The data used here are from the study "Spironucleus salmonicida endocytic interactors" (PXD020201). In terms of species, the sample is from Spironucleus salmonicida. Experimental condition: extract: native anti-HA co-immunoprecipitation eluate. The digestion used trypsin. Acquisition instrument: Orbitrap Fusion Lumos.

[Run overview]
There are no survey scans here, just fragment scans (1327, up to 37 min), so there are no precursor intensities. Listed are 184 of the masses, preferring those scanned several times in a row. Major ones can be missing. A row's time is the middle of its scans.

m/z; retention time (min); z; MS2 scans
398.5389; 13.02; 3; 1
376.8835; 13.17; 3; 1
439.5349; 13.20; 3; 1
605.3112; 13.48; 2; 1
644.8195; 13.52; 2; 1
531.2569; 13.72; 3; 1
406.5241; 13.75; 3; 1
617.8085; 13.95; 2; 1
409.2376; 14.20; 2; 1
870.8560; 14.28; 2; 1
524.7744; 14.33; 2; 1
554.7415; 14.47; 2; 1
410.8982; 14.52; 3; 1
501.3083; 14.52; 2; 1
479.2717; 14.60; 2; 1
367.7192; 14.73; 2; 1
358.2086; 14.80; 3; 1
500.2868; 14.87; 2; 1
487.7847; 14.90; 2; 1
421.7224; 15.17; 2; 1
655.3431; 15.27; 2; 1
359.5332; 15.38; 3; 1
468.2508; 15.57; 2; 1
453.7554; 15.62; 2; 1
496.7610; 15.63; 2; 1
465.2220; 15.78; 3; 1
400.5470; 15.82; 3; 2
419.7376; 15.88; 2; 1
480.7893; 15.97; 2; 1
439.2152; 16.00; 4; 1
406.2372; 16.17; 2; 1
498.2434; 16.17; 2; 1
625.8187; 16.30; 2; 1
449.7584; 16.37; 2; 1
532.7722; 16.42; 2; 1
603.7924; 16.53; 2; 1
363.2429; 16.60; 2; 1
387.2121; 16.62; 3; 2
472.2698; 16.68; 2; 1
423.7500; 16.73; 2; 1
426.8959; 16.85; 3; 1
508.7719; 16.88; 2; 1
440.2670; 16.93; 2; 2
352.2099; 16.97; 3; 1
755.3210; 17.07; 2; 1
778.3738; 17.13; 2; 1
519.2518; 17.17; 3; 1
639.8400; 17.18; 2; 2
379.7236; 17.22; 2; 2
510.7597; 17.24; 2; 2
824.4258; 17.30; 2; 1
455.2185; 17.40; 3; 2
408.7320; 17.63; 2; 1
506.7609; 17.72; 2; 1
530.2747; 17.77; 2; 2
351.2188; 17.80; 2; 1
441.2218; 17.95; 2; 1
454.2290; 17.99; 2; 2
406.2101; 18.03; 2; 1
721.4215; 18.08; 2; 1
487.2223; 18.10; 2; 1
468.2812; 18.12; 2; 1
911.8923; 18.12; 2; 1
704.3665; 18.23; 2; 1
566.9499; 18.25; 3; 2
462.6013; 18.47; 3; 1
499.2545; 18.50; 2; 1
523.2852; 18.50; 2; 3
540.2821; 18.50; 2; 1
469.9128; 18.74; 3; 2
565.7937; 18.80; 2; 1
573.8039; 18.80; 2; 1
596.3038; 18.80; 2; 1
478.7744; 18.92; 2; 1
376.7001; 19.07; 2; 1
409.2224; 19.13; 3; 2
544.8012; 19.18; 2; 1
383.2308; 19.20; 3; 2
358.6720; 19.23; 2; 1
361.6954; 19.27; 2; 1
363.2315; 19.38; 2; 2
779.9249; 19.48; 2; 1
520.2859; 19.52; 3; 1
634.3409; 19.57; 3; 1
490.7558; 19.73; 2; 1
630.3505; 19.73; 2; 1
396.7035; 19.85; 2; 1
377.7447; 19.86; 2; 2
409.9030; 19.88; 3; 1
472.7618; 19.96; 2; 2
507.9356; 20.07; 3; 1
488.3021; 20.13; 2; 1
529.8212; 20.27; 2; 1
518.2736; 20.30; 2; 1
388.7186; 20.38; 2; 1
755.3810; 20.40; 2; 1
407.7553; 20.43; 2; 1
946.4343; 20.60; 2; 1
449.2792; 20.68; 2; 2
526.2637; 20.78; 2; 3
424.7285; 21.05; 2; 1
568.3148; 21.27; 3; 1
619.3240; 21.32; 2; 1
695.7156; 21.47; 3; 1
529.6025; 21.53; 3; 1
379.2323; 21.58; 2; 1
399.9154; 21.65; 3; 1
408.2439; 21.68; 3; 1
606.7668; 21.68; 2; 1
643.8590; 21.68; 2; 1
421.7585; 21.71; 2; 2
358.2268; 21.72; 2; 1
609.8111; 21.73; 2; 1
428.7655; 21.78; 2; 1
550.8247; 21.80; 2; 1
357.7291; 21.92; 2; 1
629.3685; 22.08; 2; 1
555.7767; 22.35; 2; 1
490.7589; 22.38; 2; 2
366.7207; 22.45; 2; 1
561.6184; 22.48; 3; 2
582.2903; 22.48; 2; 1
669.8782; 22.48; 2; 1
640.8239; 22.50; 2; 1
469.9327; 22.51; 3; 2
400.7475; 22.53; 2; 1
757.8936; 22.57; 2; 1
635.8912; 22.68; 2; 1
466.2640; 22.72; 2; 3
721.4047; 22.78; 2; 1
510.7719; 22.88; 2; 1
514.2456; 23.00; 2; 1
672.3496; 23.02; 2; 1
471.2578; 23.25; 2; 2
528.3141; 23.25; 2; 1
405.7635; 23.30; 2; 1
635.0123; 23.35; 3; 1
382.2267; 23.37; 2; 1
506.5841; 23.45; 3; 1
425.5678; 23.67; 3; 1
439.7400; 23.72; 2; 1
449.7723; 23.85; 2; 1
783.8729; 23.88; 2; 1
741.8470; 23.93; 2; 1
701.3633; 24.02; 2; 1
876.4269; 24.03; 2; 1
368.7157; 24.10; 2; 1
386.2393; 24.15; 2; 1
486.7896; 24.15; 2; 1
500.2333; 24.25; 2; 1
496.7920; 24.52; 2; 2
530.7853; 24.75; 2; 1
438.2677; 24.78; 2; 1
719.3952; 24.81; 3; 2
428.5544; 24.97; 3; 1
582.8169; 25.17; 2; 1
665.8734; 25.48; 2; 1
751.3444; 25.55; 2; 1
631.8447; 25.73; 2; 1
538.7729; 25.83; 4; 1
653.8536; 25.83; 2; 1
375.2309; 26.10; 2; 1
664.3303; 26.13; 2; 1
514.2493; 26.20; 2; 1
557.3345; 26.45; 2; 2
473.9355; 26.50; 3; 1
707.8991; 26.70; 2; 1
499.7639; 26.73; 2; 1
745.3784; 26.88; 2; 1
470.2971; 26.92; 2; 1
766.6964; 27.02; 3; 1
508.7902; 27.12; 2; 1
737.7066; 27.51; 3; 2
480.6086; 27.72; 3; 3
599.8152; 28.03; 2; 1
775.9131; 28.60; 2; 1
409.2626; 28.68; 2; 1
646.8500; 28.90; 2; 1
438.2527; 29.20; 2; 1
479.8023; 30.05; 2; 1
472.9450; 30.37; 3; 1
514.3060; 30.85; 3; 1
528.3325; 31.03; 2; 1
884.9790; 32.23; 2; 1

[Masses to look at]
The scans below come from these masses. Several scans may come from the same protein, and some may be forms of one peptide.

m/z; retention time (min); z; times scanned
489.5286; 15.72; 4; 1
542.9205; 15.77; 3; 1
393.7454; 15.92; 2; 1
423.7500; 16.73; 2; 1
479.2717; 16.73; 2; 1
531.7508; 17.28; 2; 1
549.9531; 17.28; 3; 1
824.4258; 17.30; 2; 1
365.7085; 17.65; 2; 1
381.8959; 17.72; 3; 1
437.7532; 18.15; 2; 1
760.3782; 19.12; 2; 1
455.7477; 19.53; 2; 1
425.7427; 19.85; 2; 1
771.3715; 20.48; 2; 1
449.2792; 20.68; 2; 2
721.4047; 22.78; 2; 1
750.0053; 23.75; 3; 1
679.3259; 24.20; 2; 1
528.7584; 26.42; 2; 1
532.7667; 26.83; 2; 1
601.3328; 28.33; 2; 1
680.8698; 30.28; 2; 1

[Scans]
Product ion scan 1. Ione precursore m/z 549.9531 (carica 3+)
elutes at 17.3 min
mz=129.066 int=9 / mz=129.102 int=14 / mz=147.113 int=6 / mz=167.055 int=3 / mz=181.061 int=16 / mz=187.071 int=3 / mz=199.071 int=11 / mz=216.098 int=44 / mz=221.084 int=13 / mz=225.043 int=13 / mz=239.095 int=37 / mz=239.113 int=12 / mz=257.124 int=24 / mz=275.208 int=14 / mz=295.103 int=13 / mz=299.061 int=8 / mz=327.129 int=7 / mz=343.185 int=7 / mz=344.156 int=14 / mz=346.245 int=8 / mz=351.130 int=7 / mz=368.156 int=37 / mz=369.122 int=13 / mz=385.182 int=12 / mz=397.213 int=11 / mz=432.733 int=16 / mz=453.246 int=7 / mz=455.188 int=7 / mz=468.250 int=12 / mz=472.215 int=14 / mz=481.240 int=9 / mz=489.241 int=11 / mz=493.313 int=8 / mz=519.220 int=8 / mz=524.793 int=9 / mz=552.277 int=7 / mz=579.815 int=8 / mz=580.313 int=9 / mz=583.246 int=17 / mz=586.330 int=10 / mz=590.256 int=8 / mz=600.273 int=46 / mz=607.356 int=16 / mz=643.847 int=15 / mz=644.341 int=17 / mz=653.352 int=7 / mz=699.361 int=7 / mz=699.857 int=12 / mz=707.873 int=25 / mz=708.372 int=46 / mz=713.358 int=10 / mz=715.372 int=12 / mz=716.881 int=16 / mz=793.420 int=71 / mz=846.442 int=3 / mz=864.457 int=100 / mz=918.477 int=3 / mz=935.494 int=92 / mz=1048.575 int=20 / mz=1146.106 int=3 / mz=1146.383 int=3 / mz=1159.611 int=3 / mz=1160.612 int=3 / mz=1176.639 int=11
Peak annotations: y1 +K (147.11); y2 +K (275.21); y3 +A (346.25); y4 +F (493.31); y5 +N (607.36); y7 +GE (793.42); y7++ (397.21); y8 +A (864.46); y8++ (432.73); y9 +A (935.49); y9++ (468.25); y10 +I (1048.58); y10++ (524.79); y11 +Q (1176.64); y13++ +QQ (716.88); b2 +SQ (216.10); b3 +Q (344.16); b4 +Q (472.22); b5 +Q (600.27); b6 +I (713.36); y1-H2O (129.10); y8-H2O (846.44); y11-NH3 (1159.61); y11-H2O++ (579.82); y11-NH3++ (580.31); y12-H2O++ (643.85); y12-NH3++ (644.34); y13-H2O++ (707.87); y13-NH3++ (708.37); b2-NH3 (199.07); b3-NH3 (327.13); b4-NH3 (455.19); b5-NH3 (583.25); internal AG (129.07); internal GE (187.07); internal QQ (257.12); internal QQQ (385.18); y11-NH3 isotope (1160.61)
Putative IDs:
1. SQQQQIAAGENFAKK (99%)
From: Uncharacterized protein (SS50377_16285, V6LHF3)

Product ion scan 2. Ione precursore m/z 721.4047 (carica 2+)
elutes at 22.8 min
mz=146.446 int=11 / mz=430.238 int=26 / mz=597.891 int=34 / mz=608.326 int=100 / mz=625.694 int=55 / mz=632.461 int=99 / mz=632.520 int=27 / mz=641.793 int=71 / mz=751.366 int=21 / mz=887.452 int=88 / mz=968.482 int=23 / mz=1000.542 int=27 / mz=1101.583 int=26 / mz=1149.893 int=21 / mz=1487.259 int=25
Peak annotations: y4 (430.24); y8 (887.45); y9 +L (1000.54); y10 +T (1101.58)
Putative IDs:
1. LVQTLTEQVPSAR (90%)
From: PP-loop superfamily protein (SS50377_18699, V6LCA2)

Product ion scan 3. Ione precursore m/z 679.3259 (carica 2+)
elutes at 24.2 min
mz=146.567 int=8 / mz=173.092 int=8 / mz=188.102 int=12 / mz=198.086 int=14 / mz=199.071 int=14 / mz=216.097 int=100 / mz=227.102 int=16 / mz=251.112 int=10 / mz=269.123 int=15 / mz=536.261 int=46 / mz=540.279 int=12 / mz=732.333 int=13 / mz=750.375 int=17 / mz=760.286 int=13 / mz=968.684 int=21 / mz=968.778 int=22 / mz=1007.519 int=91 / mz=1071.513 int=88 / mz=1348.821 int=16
Peak annotations: y5 (732.33); y8 +PEI (1071.51); y8++ (536.26); b2 +NT (216.10); y4-CH4SO (540.28); y8-CH4SO (1007.52); b2-H2O (198.09); b2-NH3 (199.07); b3-H2O (269.12); a2 (188.10); internal TA (173.09); internal PE (227.10)
Putative IDs:
1. NTAPEIQYFM[Oxidation]K (90%)
From: Actin (SS50377_17875, V6LDH3)

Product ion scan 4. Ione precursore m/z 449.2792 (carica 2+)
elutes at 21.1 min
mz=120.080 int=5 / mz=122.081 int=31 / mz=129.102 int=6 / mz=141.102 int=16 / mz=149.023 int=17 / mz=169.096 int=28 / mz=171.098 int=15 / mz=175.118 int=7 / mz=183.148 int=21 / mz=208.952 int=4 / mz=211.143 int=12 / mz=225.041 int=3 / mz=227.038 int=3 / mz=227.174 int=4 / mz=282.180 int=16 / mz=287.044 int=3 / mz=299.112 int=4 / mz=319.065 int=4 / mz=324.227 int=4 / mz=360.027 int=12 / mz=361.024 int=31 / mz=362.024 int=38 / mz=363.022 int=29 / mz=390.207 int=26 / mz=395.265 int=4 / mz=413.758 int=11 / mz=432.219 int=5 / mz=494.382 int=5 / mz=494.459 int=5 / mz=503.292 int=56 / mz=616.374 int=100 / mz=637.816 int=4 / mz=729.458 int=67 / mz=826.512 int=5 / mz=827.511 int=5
Peak annotations: y1 +R (175.12); y3 +SQ (390.21); y4 +I (503.29); y5 +I (616.37); y6 +I (729.46); y7 +P (826.51); y7++ (413.76); b2 +AP (169.10); b3 +I (282.18); b4 +I (395.27); a2 (141.10); internal PI-CO (183.15); internal PI (211.14); internal II (227.17); internal PII (324.23); y7 isotope (827.51)
Putative IDs:
1. APIIISQR (99%)
From: Uncharacterized protein (SS50377_18616, V6LC25)

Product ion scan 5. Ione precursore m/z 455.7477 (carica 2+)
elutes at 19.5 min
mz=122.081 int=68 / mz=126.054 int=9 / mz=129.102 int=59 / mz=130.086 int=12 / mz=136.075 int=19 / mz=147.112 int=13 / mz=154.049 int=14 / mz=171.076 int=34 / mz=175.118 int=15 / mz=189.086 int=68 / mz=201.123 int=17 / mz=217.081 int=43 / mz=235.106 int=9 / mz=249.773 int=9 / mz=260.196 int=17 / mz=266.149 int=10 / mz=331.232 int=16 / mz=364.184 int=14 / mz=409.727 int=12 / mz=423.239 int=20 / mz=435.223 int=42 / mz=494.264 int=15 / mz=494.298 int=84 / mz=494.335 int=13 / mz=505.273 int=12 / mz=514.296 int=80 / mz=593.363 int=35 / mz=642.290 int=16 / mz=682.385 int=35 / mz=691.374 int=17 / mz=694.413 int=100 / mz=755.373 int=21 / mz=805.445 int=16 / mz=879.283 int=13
Peak annotations: y1 +K (147.11); y2 +I (260.20); y3 +A (331.23); y4 +Y (494.30); y5 +V (593.36); y6 +T (694.41); b2 +SE (217.08); y1-H2O (129.10); y1-NH3 (130.09); y7-H2O (805.45); a2 (189.09); internal TV (201.12); internal YA (235.11); internal TVY (364.18); internal TVYA (435.22); imm(Y) (136.08)
Putative IDs:
1. SETVYAIK (99%)
From: Parkin co-regulated protein (SS50377_11071, V6M5X3)

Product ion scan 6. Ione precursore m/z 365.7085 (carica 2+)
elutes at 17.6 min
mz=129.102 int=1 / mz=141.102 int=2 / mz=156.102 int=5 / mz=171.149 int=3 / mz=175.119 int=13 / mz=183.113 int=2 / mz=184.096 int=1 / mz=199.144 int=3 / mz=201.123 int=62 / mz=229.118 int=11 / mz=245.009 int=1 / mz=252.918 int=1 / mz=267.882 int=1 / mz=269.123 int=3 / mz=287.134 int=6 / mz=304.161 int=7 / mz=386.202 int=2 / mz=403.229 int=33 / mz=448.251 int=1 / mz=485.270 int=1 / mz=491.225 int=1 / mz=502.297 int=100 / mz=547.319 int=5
Peak annotations: y5 (502.30); b2 +DL (229.12); y1-H2O (129.10); y5-NH3 (485.27); a2 (201.12)
Putative IDs:
1. DLQGGLK (40%)
From: a variant or close relative of Outer-arm dynein gamma (SS50377_25678, A0A9P8RWI0), if the peptide is right

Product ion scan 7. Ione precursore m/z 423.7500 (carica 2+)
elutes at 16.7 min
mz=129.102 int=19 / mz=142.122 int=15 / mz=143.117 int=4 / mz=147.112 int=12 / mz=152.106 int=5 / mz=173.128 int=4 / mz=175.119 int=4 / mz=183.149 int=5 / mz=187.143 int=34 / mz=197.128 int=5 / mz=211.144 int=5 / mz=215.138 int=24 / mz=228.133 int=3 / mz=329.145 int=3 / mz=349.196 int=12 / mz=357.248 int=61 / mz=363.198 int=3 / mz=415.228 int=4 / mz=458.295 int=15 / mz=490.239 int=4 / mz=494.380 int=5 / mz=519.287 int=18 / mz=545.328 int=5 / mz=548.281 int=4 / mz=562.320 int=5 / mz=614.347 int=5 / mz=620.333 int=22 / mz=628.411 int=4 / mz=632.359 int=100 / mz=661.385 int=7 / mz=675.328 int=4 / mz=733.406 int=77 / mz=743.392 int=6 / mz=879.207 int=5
Peak annotations: y1 +K (147.11); y3 +PL (357.25); y4 +T (458.30); y5 +S (545.33); y6 +S (632.36); y7 +T (733.41); b2 +LT (215.14); y1-H2O (129.10); y6-H2O (614.35); b2-H2O (197.13); a2 (187.14); internal PL-CO (183.15); internal PL (211.14)
Putative IDs:
1. LTSSTPLK (99%)
From: Uncharacterized protein (SS50377_16285, V6LHF3)

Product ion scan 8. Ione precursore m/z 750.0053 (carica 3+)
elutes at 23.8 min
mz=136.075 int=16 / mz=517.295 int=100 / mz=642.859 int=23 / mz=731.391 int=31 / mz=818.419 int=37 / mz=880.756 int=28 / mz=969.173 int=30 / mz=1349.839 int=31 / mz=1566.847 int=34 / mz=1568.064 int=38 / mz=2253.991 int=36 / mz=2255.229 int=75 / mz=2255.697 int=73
Peak annotations: y5 (517.30); y7 +VD (731.39); y8 +S (818.42); imm(Y) (136.08)
Putative IDs:
1. NFKEEEYGNGDFSVDPVSSK (60%)
From: asparaginase (SS50377_17563, V6LPW2), if the peptide is right

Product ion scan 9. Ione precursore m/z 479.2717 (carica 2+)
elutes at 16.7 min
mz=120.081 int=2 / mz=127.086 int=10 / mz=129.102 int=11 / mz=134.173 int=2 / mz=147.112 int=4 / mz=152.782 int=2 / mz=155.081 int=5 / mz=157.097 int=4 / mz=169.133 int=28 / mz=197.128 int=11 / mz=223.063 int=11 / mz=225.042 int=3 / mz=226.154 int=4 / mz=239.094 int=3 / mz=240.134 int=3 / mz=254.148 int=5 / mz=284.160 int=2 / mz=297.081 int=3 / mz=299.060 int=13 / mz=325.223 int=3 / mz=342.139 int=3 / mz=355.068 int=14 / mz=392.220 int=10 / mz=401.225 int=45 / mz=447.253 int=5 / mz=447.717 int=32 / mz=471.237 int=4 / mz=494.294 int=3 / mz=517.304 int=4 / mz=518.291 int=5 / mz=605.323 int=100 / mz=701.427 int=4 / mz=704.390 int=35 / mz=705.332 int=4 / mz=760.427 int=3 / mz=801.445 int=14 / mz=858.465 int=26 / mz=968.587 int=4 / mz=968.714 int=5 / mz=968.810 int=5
Peak annotations: y1 +K (147.11); y4 +NSV (447.25); y5 +A (518.29); y6 +S (605.32); y7 +V (704.39); y8 +P (801.45); y8++ (401.23); y9 +G (858.47); b2 +VG (157.10); b3 +P (254.15); y8-H2O++ (392.22); a2 (129.10); a3 (226.15); internal GP-CO (127.09); internal GP (155.08); internal PV-CO (169.13); internal PV (197.13); internal PVS (284.16)
Putative IDs:
1. VGPVSANSVK (99%)
From: Parkin co-regulated protein (SS50377_11071, V6M5X3)

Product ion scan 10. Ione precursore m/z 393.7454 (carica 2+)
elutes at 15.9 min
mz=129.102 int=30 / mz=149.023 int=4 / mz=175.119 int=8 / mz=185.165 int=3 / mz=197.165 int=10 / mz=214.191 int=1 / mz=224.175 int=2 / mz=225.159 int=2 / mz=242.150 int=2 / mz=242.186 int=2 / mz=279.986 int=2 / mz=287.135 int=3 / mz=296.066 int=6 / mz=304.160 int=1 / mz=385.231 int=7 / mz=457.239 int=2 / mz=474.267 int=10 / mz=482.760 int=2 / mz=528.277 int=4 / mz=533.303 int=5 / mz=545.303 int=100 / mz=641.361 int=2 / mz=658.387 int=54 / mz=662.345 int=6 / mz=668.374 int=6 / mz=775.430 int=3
Peak annotations: y1 +R (175.12); y2 +E (304.16); y4 +GL (474.27); y5 +A (545.30); y6 +I (658.39); b2 +KI (242.19); y2-NH3 (287.14); y4-NH3 (457.24); y5-NH3 (528.28); y6-NH3 (641.36); b2-H2O (224.18); b2-NH3 (225.16); a2 (214.19); parent-NH3++ (385.23); internal IAG (242.15)
Putative IDs:
1. KIAGLER (99%)
From: Uncharacterized protein (SS50377_16285, V6LHF3)

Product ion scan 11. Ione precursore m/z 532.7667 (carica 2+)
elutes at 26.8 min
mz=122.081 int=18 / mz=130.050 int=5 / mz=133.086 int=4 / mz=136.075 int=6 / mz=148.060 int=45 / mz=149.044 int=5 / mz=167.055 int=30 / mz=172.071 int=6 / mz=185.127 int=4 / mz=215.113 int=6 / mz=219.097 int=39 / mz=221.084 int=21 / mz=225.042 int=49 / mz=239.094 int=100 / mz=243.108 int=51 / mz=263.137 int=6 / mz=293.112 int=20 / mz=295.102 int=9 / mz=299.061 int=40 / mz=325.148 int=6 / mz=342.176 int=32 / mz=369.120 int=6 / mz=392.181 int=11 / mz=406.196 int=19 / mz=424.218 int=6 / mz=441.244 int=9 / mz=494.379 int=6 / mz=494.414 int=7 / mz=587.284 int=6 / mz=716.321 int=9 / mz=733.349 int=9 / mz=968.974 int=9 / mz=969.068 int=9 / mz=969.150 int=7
Peak annotations: y1 +E (148.06); y2 +A (219.10); b2 +NG (172.07); b3 +A (243.11); b4 +V (342.18); b5 +V (441.24); b7 +YE (733.35); y1-H2O (130.05); b4-NH3 (325.15); b5-NH3 (424.22); b6-NH3 (587.28); b7-NH3 (716.32); a3 (215.11); internal VYE (392.18); internal YEL (406.20); imm(Y) (136.08)
Putative IDs:
1. NGAVVYELAE (99%)
From: Uncharacterized protein (SS50377_26462, V6LAA7)

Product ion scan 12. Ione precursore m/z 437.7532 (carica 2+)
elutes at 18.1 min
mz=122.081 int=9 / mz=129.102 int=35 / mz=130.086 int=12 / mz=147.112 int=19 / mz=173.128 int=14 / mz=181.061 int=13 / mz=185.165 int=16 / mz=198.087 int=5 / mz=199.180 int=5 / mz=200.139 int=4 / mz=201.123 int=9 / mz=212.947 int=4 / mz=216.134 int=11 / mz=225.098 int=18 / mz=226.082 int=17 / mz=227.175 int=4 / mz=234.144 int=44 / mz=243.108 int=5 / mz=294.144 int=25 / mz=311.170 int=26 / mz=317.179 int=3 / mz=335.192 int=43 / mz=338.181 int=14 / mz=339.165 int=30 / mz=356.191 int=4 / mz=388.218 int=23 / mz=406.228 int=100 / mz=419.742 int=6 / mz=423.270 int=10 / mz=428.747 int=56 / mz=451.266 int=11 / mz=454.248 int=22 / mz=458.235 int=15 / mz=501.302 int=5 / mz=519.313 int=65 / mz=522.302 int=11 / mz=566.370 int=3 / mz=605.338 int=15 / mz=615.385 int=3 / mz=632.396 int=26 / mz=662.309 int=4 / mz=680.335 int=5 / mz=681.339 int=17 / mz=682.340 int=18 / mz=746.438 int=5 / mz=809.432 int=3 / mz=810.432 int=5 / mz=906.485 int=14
Peak annotations: y1 +K (147.11); y2 +S (234.14); y3 +T (335.19); y4 +A (406.23); y5 +L (519.31); y6 +L (632.40); y7 +N (746.44); b2 +QN (243.11); b3 +L (356.19); y1-H2O (129.10); y1-NH3 (130.09); y2-H2O (216.13); y3-H2O (317.18); y4-H2O (388.22); y5-H2O (501.30); b2-H2O (225.10); b2-NH3 (226.08); b3-H2O (338.18); b3-NH3 (339.17); b4-H2O (451.27); b5-H2O (522.30); parent-H2O++ (428.75); internal LL-CO (199.18); internal LL (227.18)
Putative IDs:
1. QNLLATSK (99%)
From: PP-loop superfamily protein (SS50377_18699, V6LCA2)

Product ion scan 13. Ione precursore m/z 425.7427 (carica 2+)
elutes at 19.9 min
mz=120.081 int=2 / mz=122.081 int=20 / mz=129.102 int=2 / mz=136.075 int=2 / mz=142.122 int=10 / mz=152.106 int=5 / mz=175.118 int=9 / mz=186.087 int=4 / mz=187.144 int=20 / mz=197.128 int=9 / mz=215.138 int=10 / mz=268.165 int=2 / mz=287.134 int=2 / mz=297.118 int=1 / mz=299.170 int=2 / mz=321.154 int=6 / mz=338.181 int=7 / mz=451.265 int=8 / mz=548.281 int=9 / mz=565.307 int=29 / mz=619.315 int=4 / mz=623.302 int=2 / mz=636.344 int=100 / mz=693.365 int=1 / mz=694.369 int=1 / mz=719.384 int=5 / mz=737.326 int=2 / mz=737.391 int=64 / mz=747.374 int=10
Peak annotations: y1 +R (175.12); y2 +Y (338.18); y3 +L (451.27); y4 +N (565.31); y5 +A (636.34); y6 +T (737.39); b2 +LT (215.14); y2-NH3 (321.15); y4-NH3 (548.28); y5-NH3 (619.32); y6-H2O (719.38); b2-H2O (197.13); b3-H2O (268.17); a2 (187.14); internal AN (186.09); internal TAN (287.13); internal ANL (299.17); imm(Y) (136.08)
Putative IDs:
1. LTANLYR (99%)
From: Uncharacterized protein (SS50377_16285, V6LHF3)

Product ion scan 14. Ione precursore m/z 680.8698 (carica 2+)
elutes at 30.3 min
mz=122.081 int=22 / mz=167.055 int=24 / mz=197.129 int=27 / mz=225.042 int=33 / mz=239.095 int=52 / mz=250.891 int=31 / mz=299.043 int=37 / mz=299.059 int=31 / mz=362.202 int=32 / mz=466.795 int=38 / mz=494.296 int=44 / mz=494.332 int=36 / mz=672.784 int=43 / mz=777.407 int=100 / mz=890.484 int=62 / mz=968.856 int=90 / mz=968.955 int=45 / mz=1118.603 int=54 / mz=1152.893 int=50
Peak annotations: y3 +SQK (362.20); y7 (777.41); y8 +L (890.48); y10 +DI (1118.60)
Putative IDs:
1. EIDILNSLTSQK (90%)
From: Cytochrome b5 domain-containing protein 1 (SS50377_13372, V6LQP3)

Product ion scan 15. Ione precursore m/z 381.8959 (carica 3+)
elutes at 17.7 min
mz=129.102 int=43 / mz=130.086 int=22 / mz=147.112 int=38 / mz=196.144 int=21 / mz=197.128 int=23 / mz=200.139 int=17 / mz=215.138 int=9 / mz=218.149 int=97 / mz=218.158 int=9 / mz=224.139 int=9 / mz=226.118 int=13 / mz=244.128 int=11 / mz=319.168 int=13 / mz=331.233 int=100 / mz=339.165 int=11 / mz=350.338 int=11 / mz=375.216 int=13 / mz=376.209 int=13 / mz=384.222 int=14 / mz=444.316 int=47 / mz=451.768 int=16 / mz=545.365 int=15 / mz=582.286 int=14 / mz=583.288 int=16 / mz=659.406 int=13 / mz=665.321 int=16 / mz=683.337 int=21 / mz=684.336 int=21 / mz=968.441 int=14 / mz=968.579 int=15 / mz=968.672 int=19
Peak annotations: y1 +K (147.11); y2 +A (218.15); y3 +I (331.23); y4 +L (444.32); y5 +T (545.37); y6 +N (659.41); y8++ +DK (451.77); y1-H2O (129.10); y1-NH3 (130.09); y2-H2O (200.14); b2-H2O (224.14); b3-H2O (339.17); b5-NH3 (582.29); b6-NH3 (683.34); internal TL-H2O (197.13); internal TL (215.14); internal DK (244.13)
Putative IDs:
1. QIDKNTLIAK (99%)
From: Uncharacterized protein (SS50377_16285, V6LHF3)

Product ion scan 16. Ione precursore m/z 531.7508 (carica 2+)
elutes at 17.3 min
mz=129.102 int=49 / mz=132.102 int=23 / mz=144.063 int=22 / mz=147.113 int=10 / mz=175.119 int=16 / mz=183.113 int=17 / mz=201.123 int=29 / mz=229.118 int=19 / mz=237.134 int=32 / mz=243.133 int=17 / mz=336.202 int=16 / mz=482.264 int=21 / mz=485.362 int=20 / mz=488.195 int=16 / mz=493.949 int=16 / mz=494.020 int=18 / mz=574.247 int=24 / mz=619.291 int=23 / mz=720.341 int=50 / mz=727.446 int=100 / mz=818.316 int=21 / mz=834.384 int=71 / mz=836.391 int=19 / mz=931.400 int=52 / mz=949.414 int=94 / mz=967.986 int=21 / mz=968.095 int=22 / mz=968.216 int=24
Peak annotations: y1 +L (132.10); y5 (619.29); y6 +T (720.34); y7 +N (834.38); y8 +D (949.41); b2 +ID (229.12); b8 (931.40); y2-H2O (243.13); a2 (201.12); internal KDDE (488.20)
Putative IDs:
1. IDNTKDDEL (99%)
From: PP-loop superfamily protein (SS50377_18699, V6LCA2)

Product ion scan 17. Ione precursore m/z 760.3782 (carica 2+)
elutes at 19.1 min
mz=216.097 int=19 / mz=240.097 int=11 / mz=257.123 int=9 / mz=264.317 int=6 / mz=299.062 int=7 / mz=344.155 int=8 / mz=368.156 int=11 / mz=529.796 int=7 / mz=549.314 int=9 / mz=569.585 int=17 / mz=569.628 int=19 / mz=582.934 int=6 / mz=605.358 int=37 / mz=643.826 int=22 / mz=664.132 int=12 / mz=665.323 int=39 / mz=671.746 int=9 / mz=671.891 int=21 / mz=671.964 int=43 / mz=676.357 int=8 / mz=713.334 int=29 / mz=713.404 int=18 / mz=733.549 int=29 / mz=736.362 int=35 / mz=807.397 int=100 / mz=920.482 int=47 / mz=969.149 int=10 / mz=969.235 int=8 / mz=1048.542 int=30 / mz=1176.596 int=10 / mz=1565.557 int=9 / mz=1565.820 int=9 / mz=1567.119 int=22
Relative to scan 1, this peptide measures about 128.10 Da lighter. Shared peaks include scan 1's b2 and b3. Moved by the same mass: scan 1's y7 to 665.32 (y6 here), y8 to 736.36 (y7 here), y9 to 807.40 (y8 here), y10 to 920.48 (y9 here), y11 to 1048.54 (y10 here).
Peak annotations: y6 (665.32); y7 +A (736.36); y8 +A (807.40); y9 +I (920.48); y10 +Q (1048.54); y11 +Q (1176.60); b2 +SQ (216.10); b3 +Q (344.16); y12-H2O++ (643.83); internal QQ (257.12)
Putative IDs:
1. SQQQQIAAGENFAK (99%)
From: Uncharacterized protein (SS50377_16285, V6LHF3)

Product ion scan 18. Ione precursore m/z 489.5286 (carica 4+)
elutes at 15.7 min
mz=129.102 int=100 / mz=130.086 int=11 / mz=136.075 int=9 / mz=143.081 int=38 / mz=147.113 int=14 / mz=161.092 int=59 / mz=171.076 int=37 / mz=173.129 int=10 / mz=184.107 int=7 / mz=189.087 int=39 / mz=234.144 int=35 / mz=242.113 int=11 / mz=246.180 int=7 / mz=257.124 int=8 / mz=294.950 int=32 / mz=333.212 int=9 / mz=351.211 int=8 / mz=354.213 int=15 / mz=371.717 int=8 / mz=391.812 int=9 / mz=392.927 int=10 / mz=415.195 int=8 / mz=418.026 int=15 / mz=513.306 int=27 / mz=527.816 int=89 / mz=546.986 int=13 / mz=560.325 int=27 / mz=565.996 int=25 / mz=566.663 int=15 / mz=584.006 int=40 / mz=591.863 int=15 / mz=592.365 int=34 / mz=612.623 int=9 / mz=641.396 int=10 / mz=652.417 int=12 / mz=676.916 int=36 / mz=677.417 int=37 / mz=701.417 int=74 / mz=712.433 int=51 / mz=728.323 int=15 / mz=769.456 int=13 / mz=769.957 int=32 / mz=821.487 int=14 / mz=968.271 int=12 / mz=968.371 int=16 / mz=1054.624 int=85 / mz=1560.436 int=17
Peak annotations: y1 +K (147.11); y2 +S (234.14); y3 +V (333.21); y7 (701.42); y7++ (351.21); y11 (1054.62); y11++ (527.82); y12++ +K (591.86); y13++ +V (641.40); y14++ +A (676.92); y15++ +A (712.43); y16++ +N (769.46); y16+++ (513.31); y17+++ +T (546.99); y18+++ +G (566.00); b2 +ST (189.09); y1-H2O (129.10); y1-NH3 (130.09); b2-H2O (171.08); b3-H2O (242.11); a2 (161.09); internal AA (143.08); internal NAA (257.12); internal KPGA (354.21); y14++ isotope (677.42)
Putative IDs:
1. STAGTNAAVKPGAKPTAVVSK (99%)
From: Microtubule binding protein EB1 (SS50377_14238, V6LPP1)

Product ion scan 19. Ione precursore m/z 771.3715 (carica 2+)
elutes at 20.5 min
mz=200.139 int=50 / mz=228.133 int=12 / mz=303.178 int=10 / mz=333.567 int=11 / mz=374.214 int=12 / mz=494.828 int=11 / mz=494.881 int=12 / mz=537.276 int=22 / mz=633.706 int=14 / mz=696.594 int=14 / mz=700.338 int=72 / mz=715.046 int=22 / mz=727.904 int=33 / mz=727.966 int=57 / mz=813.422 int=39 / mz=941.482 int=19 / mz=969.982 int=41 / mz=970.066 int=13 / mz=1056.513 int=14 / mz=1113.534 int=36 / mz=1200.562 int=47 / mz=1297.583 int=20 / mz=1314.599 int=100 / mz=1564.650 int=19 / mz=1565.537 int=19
Peak annotations: y2 +QR (303.18); y3 +A (374.21); y4 +Y (537.28); y5 +Y (700.34); y6 +I (813.42); y7 +Q (941.48); y8 +D (1056.51); y9 +G (1113.53); y10 +S (1200.56); y11 +N (1314.60); b2 +NI (228.13); y11-NH3 (1297.58); a2 (200.14)
Putative IDs:
1. NINSGDQIYYAQR (99%)
From: Parkin co-regulated protein (SS50377_11071, V6M5X3)

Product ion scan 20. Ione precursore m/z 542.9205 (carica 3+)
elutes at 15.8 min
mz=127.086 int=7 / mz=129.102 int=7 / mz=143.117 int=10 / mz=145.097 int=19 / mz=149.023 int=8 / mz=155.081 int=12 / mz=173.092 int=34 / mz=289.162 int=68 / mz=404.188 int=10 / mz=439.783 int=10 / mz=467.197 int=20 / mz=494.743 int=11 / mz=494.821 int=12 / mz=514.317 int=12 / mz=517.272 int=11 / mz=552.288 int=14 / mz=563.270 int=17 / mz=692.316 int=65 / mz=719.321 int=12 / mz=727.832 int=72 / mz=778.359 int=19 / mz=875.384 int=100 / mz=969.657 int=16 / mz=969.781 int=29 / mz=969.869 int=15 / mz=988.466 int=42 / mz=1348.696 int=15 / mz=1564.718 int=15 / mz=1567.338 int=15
Peak annotations: y2 +NR (289.16); y3 +D (404.19); y4 +I (517.27); y8 (875.38); y9 +L (988.47); y9++ (494.74); y10++ +H (563.27); y13++ +GNS (692.32); y14++ +A (727.83); y15++ +T (778.36); b2 +AT (173.09); y14-NH3++ (719.32); b2-H2O (155.08); a2 (145.10)
Putative IDs:
1. ATAGNSHLGGEDIDNR (99%)
From: Cytosolic HSP70 (SS50377_14414, V6LYF2)

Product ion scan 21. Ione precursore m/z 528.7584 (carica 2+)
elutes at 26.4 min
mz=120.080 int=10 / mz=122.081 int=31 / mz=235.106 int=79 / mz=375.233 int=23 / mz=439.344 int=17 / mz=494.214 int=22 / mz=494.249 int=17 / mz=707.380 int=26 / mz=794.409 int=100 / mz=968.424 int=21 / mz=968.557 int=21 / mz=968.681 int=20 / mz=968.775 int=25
Peak annotations: y3 +SLR (375.23); y6 +GFQ (707.38); y7 +S (794.41); a2 (235.11); imm(F) (120.08)
Putative IDs:
1. DFSGFQSLR (90%)
From: Uncharacterized protein (SS50377_11580, V6LVH6)

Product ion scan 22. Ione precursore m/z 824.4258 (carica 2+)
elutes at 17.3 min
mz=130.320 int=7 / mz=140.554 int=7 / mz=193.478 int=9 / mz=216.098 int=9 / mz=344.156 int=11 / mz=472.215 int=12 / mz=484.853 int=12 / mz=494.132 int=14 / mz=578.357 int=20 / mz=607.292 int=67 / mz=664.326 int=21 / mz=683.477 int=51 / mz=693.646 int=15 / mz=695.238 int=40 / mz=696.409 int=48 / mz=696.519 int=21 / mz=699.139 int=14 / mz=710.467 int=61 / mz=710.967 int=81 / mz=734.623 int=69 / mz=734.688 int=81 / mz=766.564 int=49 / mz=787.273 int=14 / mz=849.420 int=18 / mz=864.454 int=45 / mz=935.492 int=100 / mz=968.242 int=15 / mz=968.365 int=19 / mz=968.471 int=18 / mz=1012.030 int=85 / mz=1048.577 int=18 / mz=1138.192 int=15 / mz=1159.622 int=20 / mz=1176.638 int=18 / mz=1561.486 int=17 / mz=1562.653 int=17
Same neutral mass as scan 1, in a different charge state and at about the same time. Shared peaks include that scan's b2, b3, b4, y8, y9, y10 and y11.
Peak annotations: y8 (864.45); y9 +A (935.49); y10 +I (1048.58); y11 +Q (1176.64); b2 +SQ (216.10); b3 +Q (344.16); b4 +Q (472.22)
Putative IDs:
1. SQQQQIAAGENFAKK (90%)
From: Uncharacterized protein (SS50377_16285, V6LHF3)

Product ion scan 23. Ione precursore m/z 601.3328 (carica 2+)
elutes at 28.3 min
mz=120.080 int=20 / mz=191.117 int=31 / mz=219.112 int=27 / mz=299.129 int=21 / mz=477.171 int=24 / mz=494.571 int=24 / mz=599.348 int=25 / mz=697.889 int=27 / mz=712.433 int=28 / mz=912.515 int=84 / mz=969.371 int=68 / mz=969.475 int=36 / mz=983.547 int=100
Peak annotations: y5 (599.35); y6 +L (712.43); y8 +EA (912.52); y9 +A (983.55); b2 +AF (219.11); a2 (191.12); imm(F) (120.08)
Putative IDs:
1. AFAEALEVVPR (90%)
From: CCT-theta (SS50377_13452, V6M0I9)

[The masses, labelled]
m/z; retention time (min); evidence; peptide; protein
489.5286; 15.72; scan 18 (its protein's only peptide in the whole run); STAGTNAAVKPGAKPTAVVSK; Microtubule binding protein EB1 (V6LPP1) (rests on one peptide)
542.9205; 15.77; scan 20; ATAGNSHLGGEDIDNR; Cytosolic HSP70 (V6LYF2)
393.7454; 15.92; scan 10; KIAGLER; Uncharacterized protein (V6LHF3)
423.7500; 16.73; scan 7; LTSSTPLK; Uncharacterized protein (V6LHF3)
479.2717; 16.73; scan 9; VGPVSANSVK; Parkin co-regulated protein (V6M5X3)
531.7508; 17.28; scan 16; IDNTKDDEL; PP-loop superfamily protein (V6LCA2)
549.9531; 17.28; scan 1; SQQQQIAAGENFAKK; Uncharacterized protein (V6LHF3)
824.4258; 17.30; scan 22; SQQQQIAAGENFAKK; Uncharacterized protein (V6LHF3)
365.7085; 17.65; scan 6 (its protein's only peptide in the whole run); DLQGGLK (only a guess); a variant or close relative of Outer-arm dynein gamma (A0A9P8RWI0), if the peptide is right (rests on one peptide)
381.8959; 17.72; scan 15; QIDKNTLIAK; Uncharacterized protein (V6LHF3)
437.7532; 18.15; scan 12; QNLLATSK; PP-loop superfamily protein (V6LCA2)
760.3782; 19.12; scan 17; SQQQQIAAGENFAK; Uncharacterized protein (V6LHF3)
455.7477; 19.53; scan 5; SETVYAIK; Parkin co-regulated protein (V6M5X3)
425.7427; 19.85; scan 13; LTANLYR; Uncharacterized protein (V6LHF3)
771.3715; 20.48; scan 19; NINSGDQIYYAQR; Parkin co-regulated protein (V6M5X3)
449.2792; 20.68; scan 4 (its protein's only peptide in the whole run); APIIISQR; Uncharacterized protein (V6LC25) (rests on one peptide)
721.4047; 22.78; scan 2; LVQTLTEQVPSAR; PP-loop superfamily protein (V6LCA2)
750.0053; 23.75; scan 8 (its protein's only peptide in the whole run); NFKEEEYGNGDFSVDPVSSK (uncertain); asparaginase (V6LPW2), if the peptide is right (rests on one peptide)
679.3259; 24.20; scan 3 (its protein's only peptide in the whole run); NTAPEIQYFM[Oxidation]K; Actin (V6LDH3) (rests on one peptide)
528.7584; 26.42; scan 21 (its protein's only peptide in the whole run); DFSGFQSLR; Uncharacterized protein (V6LVH6) (rests on one peptide)
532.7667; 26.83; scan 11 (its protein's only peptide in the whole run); NGAVVYELAE; Uncharacterized protein (V6LAA7) (rests on one peptide)
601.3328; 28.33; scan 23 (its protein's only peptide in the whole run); AFAEALEVVPR; CCT-theta (V6M0I9) (rests on one peptide)
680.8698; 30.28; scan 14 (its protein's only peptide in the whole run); EIDILNSLTSQK; Cytochrome b5 domain-containing protein 1 (V6LQP3) (rests on one peptide)

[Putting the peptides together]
- Scans 1, 7, 10, 13, 15, 17 and 22: 6 peptides of Uncharacterized protein (SS50377_16285, V6LHF3). These scans cover residues 64-78, 230-239 and 247-267 of its 319 residues.
- Scans 2, 12 and 16: 3 peptides of PP-loop superfamily protein (SS50377_18699, V6LCA2). These scans cover residues 233-253 and 261-269 of its 269 residues.
- Scans 5, 9 and 19: 3 peptides of Parkin co-regulated protein (SS50377_11071, V6M5X3). These scans cover residues 25-32, 37-46 and 187-199 of its 239 residues.